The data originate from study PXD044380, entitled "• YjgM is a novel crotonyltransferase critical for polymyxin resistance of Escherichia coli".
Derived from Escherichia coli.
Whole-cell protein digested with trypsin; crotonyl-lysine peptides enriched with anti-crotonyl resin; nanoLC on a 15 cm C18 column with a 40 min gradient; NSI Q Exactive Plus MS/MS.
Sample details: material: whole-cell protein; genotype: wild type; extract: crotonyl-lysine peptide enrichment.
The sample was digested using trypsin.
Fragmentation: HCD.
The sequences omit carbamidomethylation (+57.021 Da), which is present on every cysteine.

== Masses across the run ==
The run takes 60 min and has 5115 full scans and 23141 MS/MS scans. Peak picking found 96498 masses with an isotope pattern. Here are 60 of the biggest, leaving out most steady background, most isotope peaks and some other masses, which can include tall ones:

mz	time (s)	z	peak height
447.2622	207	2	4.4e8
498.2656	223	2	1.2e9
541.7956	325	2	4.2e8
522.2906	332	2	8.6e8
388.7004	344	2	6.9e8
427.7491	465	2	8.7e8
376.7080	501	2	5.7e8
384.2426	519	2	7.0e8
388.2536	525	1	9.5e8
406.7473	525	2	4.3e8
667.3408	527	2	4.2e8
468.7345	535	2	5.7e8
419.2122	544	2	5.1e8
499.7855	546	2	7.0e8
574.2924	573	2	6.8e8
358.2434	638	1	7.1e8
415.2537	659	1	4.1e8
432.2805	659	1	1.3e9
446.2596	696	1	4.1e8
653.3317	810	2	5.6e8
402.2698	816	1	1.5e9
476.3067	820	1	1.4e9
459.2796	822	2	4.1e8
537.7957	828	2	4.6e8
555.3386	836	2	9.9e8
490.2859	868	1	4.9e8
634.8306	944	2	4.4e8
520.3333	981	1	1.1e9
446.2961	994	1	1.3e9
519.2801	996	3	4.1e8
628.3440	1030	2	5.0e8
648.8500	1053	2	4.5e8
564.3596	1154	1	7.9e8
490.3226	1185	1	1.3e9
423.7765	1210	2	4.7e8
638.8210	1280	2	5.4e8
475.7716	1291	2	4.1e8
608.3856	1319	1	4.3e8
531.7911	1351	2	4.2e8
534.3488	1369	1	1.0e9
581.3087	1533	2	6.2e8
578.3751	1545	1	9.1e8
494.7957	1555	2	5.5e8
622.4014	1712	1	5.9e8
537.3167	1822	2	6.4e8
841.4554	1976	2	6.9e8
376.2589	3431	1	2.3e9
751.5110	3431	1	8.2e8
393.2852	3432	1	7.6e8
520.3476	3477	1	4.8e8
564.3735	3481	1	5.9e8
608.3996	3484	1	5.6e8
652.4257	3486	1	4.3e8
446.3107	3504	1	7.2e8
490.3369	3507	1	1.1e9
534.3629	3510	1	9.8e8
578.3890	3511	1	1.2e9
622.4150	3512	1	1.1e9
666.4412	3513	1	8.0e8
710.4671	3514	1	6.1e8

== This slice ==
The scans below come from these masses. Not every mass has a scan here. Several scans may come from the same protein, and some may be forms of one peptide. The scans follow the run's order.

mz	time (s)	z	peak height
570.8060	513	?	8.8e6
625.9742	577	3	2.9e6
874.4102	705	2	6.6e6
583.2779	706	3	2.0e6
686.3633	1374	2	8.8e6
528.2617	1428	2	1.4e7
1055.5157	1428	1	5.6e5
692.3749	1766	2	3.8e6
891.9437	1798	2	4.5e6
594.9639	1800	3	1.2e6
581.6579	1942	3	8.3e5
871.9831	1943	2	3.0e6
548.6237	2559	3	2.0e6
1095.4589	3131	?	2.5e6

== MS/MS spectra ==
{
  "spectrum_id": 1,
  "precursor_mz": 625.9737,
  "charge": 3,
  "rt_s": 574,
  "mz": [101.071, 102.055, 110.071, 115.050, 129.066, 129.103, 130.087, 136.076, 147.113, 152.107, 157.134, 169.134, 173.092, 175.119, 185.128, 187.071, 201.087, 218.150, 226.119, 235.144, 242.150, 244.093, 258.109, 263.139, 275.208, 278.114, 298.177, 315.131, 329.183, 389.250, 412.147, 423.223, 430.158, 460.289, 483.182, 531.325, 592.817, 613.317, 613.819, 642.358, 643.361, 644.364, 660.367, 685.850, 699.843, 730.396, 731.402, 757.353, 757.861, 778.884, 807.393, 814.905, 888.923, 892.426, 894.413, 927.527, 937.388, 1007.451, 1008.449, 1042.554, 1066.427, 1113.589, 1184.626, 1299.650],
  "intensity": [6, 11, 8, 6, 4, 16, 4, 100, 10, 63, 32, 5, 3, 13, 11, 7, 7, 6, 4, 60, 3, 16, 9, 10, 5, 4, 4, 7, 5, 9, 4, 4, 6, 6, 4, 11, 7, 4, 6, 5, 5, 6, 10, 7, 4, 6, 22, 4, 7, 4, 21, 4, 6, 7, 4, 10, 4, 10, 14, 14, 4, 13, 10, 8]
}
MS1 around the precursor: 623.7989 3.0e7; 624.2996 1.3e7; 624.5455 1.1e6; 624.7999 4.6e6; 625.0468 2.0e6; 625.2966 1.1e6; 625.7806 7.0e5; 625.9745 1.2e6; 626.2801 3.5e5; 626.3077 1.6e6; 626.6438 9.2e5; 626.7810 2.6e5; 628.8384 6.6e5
What each peak is:
y1: 147.113
y2: 275.208
y3: 389.250
y4: 460.289
y5: 531.325
y6: 660.367
y7: 731.402
y8: 927.527
y9: 1042.554
y10: 1113.589
y11: 1184.626
y11^2+: 592.817
y12: 1299.650
y13^2+: 685.850
y15^2+: 778.884
y16^2+: 807.393
y17^2+: 888.923
b2: 263.139
y1-18: 129.103
y1-17: 130.087
y6-18: 642.358
a2: 235.144
int(GG): 115.050
int(EA-28): 173.092
int(GE): 187.071
int(EA): 201.087
int(GGE): 244.093
int(GEA): 258.109
int(YGG): 278.114
int(GGEA): 315.131
imm E: 102.055
imm Y: 136.076
Call: VYGGEADAADK[Crotonyl]AEAANKK [0.99]

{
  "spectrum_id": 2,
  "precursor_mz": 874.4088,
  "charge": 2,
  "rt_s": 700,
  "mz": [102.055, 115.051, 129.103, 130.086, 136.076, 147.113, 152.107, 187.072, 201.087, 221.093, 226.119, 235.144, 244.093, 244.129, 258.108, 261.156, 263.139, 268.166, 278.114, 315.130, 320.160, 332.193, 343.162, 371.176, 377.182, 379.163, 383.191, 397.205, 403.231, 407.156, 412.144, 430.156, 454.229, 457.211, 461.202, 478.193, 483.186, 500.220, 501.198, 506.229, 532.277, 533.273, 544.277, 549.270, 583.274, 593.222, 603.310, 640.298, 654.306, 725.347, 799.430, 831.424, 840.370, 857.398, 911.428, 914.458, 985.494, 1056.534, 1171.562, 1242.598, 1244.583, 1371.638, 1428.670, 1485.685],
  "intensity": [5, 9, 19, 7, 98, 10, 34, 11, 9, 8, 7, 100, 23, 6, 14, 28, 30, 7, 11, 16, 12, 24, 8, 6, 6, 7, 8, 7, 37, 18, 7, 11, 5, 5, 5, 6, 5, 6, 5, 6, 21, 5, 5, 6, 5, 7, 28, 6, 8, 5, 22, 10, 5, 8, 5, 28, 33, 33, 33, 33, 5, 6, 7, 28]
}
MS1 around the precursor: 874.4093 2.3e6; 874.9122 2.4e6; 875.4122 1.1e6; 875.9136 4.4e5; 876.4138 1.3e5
Compared with scan 1, this peptide measures about 128.10 Da lighter. Recurring here: scan 1's b2 and y1. Shifted by that mass: scan 1's y3 to 261.156 (y2 here), y4 to 332.193 (y3 here), y5 to 403.231 (y4 here), y6 to 532.277 (y5 here), y7 to 603.310 (y6 here).
What each peak is:
y1: 147.113
y2: 261.156
y3: 332.193
y4: 403.231
y5: 532.277
y6: 603.310
y7: 799.430
y8: 914.458
y9: 985.494
y10: 1056.534
y11: 1171.562
y12: 1242.598
y13: 1371.638
y14: 1428.670
y15: 1485.685
b2: 263.139
b3: 320.160
b4: 377.182
b5: 506.229
y1-18: 129.103
y1-17: 130.086
y2-17: 244.129
a2: 235.144
int(GG): 115.051
int(GE): 187.072
int(EA): 201.087
int(YG): 221.093
int(GGE): 244.093
int(GEA): 258.108
int(K[Crotonyl]A): 268.166
int(YGG): 278.114
int(GGEA): 315.130
int(AEAA): 343.162
int(ADK[Crotonyl]): 383.191
int(YGGE): 407.156
int(AADK[Crotonyl]): 454.229
imm E: 102.055
imm Y: 136.076
Call: VYGGEADAADK[Crotonyl]AEAANK [0.99]

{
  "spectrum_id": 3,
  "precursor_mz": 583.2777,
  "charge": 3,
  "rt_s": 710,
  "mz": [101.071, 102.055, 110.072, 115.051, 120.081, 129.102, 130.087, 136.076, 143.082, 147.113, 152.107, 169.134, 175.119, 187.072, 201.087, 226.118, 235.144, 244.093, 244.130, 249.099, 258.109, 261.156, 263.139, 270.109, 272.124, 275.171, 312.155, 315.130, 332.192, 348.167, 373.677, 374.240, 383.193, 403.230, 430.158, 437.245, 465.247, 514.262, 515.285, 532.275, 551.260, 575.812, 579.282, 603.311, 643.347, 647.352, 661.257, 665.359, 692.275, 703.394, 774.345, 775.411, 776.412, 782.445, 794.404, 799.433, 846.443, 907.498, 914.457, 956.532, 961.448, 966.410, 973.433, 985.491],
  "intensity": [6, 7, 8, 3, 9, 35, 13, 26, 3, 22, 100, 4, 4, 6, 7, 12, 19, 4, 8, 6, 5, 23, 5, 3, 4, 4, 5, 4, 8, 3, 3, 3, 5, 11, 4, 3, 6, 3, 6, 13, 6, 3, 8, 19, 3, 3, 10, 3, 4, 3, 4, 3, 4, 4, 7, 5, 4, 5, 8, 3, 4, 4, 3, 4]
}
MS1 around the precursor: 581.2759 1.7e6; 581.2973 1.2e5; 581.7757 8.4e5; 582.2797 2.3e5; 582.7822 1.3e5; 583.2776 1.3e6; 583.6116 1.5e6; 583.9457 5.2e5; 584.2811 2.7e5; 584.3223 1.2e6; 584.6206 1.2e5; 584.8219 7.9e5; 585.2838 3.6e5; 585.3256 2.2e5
The same neutral mass as scan 2, at another charge and at about the same time. Recurring here: scan 2's y2, y3, y4, y5, y6, y7, y8 and y9.
What each peak is:
y1: 147.113
y2: 261.156
y3: 332.192
y4: 403.230
y5: 532.275
y6: 603.311
y7: 799.433
y8: 914.457
y9: 985.491
b2: 263.139
y1-18: 129.102
y1-17: 130.087
y2-17: 244.130
y5-18: 514.262
a2: 235.144
int(GGE): 244.093
int(GEA): 258.109
int(AEA): 272.124
int(GGEA): 315.130
int(ADK[Crotonyl]): 383.193
imm E: 102.055
imm Y: 136.076
Call: VYGGEADAADK[Crotonyl]AEAANK [0.99]

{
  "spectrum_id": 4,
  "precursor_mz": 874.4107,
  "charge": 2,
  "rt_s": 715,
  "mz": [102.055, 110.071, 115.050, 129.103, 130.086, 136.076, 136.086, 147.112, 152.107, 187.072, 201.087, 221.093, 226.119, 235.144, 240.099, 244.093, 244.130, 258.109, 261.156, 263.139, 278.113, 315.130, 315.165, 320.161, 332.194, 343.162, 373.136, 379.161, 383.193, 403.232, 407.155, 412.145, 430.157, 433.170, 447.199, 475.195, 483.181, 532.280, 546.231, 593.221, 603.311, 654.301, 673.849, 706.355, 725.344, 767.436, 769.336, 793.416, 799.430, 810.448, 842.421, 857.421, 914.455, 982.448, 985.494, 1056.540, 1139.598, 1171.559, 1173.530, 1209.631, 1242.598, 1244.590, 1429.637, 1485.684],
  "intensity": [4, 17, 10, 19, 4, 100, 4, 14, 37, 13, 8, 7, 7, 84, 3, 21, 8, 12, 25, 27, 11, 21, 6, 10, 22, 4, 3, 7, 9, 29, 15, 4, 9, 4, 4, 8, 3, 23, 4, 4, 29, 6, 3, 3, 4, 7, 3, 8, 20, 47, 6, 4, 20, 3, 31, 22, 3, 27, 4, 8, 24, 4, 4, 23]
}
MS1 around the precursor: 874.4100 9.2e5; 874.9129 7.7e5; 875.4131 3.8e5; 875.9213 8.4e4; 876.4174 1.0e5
The same precursor as scan 2 and at about the same time. The peaks in common include scan 2's y6, y7, y8, y9, y10, y11, y12 and y15.
What each peak is:
y1: 147.112
y2: 261.156
y3: 332.194
y4: 403.232
y6: 603.311
y7: 799.430
y8: 914.455
y9: 985.494
y10: 1056.540
y11: 1171.559
y12: 1242.598
y15: 1485.684
b2: 263.139
b3: 320.161
y1-18: 129.103
y1-17: 130.086
y2-17: 244.130
y3-17: 315.165
a2: 235.144
int(GG): 115.050
int(GE): 187.072
int(EA): 201.087
int(YG): 221.093
int(GEA-18): 240.099
int(GGE): 244.093
int(GEA): 258.109
int(YGG): 278.113
int(GGEA): 315.130
int(AEAA): 343.162
int(GEAD): 373.136
int(ADK[Crotonyl]): 383.193
int(YGGE): 407.155
imm E: 102.055
imm Y: 136.076
Call: VYGGEADAADK[Crotonyl]AEAANK [0.99]

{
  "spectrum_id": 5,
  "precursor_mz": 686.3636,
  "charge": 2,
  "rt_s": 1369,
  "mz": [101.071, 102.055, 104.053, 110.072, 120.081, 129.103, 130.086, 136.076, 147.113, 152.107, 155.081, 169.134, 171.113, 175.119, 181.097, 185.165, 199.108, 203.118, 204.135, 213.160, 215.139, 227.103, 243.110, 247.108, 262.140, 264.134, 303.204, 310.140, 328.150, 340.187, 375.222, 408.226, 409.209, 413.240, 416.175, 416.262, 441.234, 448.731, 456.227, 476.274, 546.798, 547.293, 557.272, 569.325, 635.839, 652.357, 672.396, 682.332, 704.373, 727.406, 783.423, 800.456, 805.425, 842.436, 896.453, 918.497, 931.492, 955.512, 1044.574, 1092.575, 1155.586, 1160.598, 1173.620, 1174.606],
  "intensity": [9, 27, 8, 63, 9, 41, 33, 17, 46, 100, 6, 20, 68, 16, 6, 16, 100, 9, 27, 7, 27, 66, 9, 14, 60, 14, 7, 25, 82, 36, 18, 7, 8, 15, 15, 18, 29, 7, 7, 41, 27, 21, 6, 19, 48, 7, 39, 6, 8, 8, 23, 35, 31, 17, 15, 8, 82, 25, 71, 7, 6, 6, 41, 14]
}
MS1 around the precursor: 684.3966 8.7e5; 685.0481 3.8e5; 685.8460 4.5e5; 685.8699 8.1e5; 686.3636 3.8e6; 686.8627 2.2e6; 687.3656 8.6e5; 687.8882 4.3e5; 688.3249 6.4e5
What each peak is:
y1: 147.113
y2: 262.140
y3: 375.222
y4: 476.274
y5: 672.396
y6: 800.456
y7: 931.492
y8: 1044.574
y9: 1173.620
y10^2+: 635.839
b2: 199.108
b3: 328.150
b4: 441.234
b7: 896.453
b7^2+: 448.731
y1-18: 129.103
y1-17: 130.086
y6-17: 783.423
b2-18: 181.097
b3-18: 310.140
b9-18: 1092.575
a2: 171.113
a4: 413.240
int(TI): 215.139
int(PE): 227.103
int(PEL): 340.187
int(MQK[Crotonyl]): 456.227
int(MQK[Crotonyl]T): 557.272
imm Q: 101.071
imm E: 102.055
imm M: 104.053
Call: TPELMQK[Crotonyl]TIDK [0.99]

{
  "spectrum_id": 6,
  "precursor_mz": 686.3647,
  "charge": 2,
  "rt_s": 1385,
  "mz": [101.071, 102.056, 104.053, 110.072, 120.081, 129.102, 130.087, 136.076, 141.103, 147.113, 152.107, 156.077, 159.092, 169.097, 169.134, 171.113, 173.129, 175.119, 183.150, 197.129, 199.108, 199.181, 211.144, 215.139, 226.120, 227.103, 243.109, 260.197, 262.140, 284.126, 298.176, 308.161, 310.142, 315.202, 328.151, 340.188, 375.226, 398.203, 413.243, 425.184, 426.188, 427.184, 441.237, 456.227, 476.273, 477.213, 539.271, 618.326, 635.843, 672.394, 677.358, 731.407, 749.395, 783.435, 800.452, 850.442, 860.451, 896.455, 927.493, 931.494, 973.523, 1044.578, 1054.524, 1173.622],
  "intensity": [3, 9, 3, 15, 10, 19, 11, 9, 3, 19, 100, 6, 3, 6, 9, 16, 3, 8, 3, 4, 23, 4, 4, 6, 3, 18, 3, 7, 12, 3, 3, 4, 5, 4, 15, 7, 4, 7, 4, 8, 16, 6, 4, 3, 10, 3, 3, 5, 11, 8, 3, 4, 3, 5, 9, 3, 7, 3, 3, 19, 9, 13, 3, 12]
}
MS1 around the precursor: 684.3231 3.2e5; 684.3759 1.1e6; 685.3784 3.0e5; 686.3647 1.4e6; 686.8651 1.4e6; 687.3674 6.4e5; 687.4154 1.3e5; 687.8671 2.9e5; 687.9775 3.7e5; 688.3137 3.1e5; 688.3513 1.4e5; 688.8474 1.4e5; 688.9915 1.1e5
Same precursor as scan 5 and at about the same time. Shared peaks include scan 5's y3, y4, y5, y6, y7, y8, y9 and y10^2+.
What each peak is:
y1: 147.113
y2: 262.140
y3: 375.226
y4: 476.273
y5: 672.394
y6: 800.452
y7: 931.494
y8: 1044.578
y9: 1173.622
y10^2+: 635.843
b2: 199.108
b3: 328.151
b4: 441.237
b7: 896.455
y1-18: 129.102
y1-17: 130.087
b3-18: 310.142
a2: 171.113
a4: 413.243
precursor-18^2+: 677.358
int(PEL): 340.188
int(MQK[Crotonyl]): 456.227
imm Q: 101.071
imm E: 102.056
imm M: 104.053
Call: TPELMQK[Crotonyl]TIDK [0.99]

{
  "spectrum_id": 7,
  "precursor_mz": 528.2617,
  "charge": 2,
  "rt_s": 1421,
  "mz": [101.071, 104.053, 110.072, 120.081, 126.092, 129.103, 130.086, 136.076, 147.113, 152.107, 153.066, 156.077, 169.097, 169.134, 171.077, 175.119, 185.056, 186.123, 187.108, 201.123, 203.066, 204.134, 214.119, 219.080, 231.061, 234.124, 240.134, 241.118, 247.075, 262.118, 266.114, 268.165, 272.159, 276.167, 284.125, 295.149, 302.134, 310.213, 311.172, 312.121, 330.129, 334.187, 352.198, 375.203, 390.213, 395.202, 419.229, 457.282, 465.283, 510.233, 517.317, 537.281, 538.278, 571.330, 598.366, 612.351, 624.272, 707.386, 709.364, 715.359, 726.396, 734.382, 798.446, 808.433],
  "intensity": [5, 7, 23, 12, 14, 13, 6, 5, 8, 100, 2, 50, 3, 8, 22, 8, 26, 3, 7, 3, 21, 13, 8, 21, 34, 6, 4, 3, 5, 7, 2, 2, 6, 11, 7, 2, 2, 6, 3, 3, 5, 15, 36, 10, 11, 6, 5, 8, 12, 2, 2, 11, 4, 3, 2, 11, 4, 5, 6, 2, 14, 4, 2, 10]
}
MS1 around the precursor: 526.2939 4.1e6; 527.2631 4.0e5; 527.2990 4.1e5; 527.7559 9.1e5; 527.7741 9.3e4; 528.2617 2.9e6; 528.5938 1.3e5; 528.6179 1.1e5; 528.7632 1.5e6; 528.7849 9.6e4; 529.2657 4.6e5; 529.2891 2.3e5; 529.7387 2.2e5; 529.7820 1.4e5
What each peak is:
y1: 156.077
y2: 352.198
y3: 465.283
y4: 612.351
y5: 726.396
b2: 231.061
b3: 330.129
y2-18: 334.187
y5-17: 709.364
y6-17: 808.433
b3-18: 312.121
a2: 203.066
a3: 302.134
int(NFL): 375.203
int(FLK[Crotonyl]): 457.282
imm H: 110.072
imm F: 120.081
Call: DDVNFLK[Crotonyl]H [0.90]

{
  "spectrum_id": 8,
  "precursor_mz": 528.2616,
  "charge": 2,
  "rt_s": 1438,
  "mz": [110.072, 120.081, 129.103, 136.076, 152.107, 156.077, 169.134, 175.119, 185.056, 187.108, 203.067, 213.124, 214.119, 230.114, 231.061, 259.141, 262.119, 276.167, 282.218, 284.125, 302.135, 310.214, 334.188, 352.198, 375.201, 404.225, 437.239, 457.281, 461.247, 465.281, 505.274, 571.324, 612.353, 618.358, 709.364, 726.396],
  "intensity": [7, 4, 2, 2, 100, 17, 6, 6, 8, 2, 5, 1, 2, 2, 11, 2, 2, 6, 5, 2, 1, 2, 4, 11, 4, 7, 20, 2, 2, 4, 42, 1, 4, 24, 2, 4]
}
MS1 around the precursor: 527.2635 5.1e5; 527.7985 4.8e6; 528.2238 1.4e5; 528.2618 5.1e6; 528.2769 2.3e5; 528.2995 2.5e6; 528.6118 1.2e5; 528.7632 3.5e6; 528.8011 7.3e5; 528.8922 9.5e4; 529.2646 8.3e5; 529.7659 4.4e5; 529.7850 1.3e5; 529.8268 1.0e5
Same precursor as scan 7 and at about the same time. Shared peaks include scan 7's b2, y1, y2, y3, y4 and y5.
What each peak is:
y1: 156.077
y2: 352.198
y3: 465.281
y4: 612.353
y5: 726.396
b2: 231.061
y2-18: 334.188
y5-17: 709.364
a2: 203.067
a3: 302.135
int(NFL): 375.201
int(FLK[Crotonyl]): 457.281
int(NFLK[Crotonyl]): 571.324
imm H: 110.072
imm F: 120.081
Call: DDVNFLK[Crotonyl]H [0.90]

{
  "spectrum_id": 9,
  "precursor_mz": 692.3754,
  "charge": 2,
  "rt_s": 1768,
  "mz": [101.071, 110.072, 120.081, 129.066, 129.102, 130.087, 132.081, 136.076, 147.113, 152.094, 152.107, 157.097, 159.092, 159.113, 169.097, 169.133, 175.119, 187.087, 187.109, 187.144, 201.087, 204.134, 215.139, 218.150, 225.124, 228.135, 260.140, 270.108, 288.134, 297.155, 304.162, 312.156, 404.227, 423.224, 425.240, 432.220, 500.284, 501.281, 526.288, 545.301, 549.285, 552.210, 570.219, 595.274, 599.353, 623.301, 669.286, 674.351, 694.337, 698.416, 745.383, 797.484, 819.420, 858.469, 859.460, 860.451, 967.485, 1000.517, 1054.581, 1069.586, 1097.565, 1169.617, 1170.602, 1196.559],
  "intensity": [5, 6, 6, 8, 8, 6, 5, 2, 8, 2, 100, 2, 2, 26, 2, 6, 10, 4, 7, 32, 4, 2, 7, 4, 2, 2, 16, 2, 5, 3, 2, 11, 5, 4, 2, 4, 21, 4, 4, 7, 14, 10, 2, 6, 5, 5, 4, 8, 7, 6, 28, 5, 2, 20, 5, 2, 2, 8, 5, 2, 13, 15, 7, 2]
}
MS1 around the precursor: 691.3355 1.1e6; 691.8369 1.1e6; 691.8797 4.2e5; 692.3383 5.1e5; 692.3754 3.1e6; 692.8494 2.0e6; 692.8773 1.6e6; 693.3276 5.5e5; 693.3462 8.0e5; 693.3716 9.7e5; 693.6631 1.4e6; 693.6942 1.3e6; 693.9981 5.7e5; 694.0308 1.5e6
What each peak is:
y1: 175.119
y2: 304.162
y3: 432.220
y4: 545.301
y5: 674.351
y6: 745.383
y7: 858.469
y8: 1054.581
y9: 1169.617
b2: 215.139
b4: 526.288
b3-18: 312.156
a2: 187.144
int(IDK[Crotonyl]): 425.240
imm Q: 101.071
Call: TIDK[Crotonyl]LAELQER [0.99]

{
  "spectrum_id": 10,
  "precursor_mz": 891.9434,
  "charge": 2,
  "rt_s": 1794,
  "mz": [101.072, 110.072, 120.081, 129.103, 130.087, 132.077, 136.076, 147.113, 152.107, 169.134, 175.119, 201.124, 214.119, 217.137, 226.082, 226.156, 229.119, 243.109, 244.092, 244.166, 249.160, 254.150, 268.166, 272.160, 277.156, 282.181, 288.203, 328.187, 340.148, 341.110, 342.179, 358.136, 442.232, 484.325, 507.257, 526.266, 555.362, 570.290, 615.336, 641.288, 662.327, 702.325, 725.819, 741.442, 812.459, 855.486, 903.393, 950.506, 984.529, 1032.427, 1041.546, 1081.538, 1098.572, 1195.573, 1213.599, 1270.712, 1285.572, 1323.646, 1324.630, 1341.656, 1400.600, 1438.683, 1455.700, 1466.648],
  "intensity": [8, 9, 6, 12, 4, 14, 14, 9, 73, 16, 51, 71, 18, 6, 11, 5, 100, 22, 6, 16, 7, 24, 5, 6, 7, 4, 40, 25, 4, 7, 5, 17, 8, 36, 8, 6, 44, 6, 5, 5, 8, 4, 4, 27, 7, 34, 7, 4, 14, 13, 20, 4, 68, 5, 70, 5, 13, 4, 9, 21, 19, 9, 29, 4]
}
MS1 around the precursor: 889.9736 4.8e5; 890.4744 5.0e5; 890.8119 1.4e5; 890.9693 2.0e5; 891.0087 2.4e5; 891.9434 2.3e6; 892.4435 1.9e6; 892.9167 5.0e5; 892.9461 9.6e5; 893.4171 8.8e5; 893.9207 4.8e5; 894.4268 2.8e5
What each peak is:
y1: 175.119
y2: 288.203
y3: 484.325
y4: 555.362
y5: 741.442
y6: 855.486
y7: 984.529
y8: 1041.546
y9: 1098.572
y10: 1213.599
y11: 1341.656
y12: 1455.700
b2: 229.119
b3: 328.187
b4: 442.232
b5: 570.290
y9-17: 1081.538
y11-18: 1323.646
y11-17: 1324.630
y11-18^2+: 662.327
y12-17: 1438.683
a2: 201.124
int(VN): 214.119
int(NQ): 243.109
int(QD): 244.092
int(AK[Crotonyl]): 268.166
int(VNQ): 342.179
int(NQD): 358.136
imm Q: 101.072
Call: DLVNQDGGENWAK[Crotonyl]IR [0.99]

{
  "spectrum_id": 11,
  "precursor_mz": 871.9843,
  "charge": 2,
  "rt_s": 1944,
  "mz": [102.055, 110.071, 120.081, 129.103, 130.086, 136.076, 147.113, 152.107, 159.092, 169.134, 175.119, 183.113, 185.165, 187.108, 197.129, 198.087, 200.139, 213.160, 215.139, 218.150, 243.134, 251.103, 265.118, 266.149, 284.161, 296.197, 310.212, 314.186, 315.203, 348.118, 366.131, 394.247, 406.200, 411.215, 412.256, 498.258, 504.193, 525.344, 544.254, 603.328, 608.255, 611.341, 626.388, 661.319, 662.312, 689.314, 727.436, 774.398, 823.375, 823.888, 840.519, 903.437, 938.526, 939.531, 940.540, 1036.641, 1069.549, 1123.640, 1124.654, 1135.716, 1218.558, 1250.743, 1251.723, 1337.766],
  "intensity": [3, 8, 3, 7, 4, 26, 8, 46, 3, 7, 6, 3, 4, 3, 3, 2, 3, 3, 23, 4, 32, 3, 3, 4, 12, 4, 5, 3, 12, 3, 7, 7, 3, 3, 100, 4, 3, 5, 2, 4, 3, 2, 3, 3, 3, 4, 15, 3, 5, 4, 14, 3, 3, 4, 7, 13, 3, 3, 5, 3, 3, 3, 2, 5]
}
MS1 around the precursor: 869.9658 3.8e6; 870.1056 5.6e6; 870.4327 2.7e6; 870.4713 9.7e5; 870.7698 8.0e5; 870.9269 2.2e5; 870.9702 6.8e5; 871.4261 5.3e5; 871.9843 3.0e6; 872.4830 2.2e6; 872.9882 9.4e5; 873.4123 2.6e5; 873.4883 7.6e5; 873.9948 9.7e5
What each peak is:
y1: 147.113
y2: 218.150
y3: 315.203
y4: 412.256
y5: 525.344
y6: 626.388
y7: 727.436
y8: 840.519
y9: 1036.641
y10: 1135.716
y11: 1250.743
y12: 1337.766
b2: 243.134
b3: 406.200
b5: 608.255
y1-18: 129.103
y1-17: 130.086
y2-18: 200.139
y4-18: 394.247
b6-18: 689.314
a2: 215.139
int(YS): 251.103
int(PPA): 266.149
int(VK[Crotonyl]): 296.197
int(K[Crotonyl]I): 310.212
int(YSD-18): 348.118
int(YSD): 366.131
int(SDVK[Crotonyl]): 498.258
imm E: 102.055
imm Y: 136.076
Call: LEYSDVK[Crotonyl]ITTLPPAK [0.99]

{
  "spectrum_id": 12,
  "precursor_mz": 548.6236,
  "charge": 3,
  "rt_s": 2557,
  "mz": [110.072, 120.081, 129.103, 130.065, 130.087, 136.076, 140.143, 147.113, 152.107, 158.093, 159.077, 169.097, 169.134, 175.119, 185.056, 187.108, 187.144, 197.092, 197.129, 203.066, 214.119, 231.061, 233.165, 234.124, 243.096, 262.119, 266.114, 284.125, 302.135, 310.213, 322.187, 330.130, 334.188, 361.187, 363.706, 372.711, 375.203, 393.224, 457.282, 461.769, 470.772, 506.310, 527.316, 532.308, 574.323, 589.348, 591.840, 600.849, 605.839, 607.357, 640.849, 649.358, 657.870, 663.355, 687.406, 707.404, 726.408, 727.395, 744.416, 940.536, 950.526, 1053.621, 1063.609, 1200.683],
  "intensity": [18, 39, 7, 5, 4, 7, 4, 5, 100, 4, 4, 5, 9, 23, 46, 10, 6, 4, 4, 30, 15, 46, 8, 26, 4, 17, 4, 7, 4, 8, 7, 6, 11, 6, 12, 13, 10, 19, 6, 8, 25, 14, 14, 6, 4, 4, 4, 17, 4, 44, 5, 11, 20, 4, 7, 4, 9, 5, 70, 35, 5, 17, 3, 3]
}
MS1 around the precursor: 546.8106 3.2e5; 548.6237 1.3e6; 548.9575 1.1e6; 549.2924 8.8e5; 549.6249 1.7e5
Compared with scan 7, the neutral mass is about 588.34 Da heavier. Shared peaks include scan 7's b2 and b3. Moved by the same mass: that scan's y1 to 744.416 (y6 here), y2 to 940.536 (y7 here), y3 to 1053.621 (y8 here), y4 to 1200.683 (y9 here).
What each peak is:
y1: 175.119
y2: 322.187
y3: 393.224
y4: 506.310
y5: 607.357
y6: 744.416
y6^2+: 372.711
y7: 940.536
y7^2+: 470.772
y8: 1053.621
y8^2+: 527.316
y9: 1200.683
y9^2+: 600.849
y10^2+: 657.870
y11^2+: 707.404
b2: 231.061
b3: 330.130
y1-17: 158.093
y5-18: 589.348
y6-18: 726.408
y6-17: 727.395
y6-18^2+: 363.706
y7-18^2+: 461.769
y9-18^2+: 591.840
y10-17^2+: 649.358
a2: 203.066
a3: 302.135
int(VN): 214.119
int(NF-28): 234.124
int(NF): 262.119
int(LK[Crotonyl]): 310.213
int(K[Crotonyl]H): 334.188
int(VNF): 361.187
int(NFL): 375.203
int(FLK[Crotonyl]): 457.282
imm H: 110.072
imm F: 120.081
Call: DDVNFLK[Crotonyl]HTLAFR [0.99]

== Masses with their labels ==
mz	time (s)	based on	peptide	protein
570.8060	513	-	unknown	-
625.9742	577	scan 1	VYGGEADAADK[Crotonyl]AEAANKK	frdA
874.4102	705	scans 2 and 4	VYGGEADAADK[Crotonyl]AEAANK	frdA
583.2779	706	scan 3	VYGGEADAADK[Crotonyl]AEAANK	frdA
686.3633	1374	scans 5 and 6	TPELMQK[Crotonyl]TIDK	frdA
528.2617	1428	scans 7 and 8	DDVNFLK[Crotonyl]H	frdA
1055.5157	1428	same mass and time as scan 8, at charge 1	DDVNFLK[Crotonyl]H	frdA
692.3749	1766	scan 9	TIDK[Crotonyl]LAELQER	frdA
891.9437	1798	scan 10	DLVNQDGGENWAK[Crotonyl]IR	frdA
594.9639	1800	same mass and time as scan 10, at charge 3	DLVNQDGGENWAK[Crotonyl]IR	frdA
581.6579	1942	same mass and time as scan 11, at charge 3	LEYSDVK[Crotonyl]ITTLPPAK	frdA
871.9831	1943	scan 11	LEYSDVK[Crotonyl]ITTLPPAK	frdA
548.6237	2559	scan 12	DDVNFLK[Crotonyl]HTLAFR	frdA
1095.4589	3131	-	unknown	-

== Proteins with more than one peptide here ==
- Scans 1, 2, 3, 4, 5, 6, 7, 8, 9, 10, 11 and 12: 8 peptides of Fumarate reductase flavoprotein subunit (frdA, P00363). These scans cover residues 439-453, 469-486, 544-556, 564-578 and 580-597 of its 602 residues.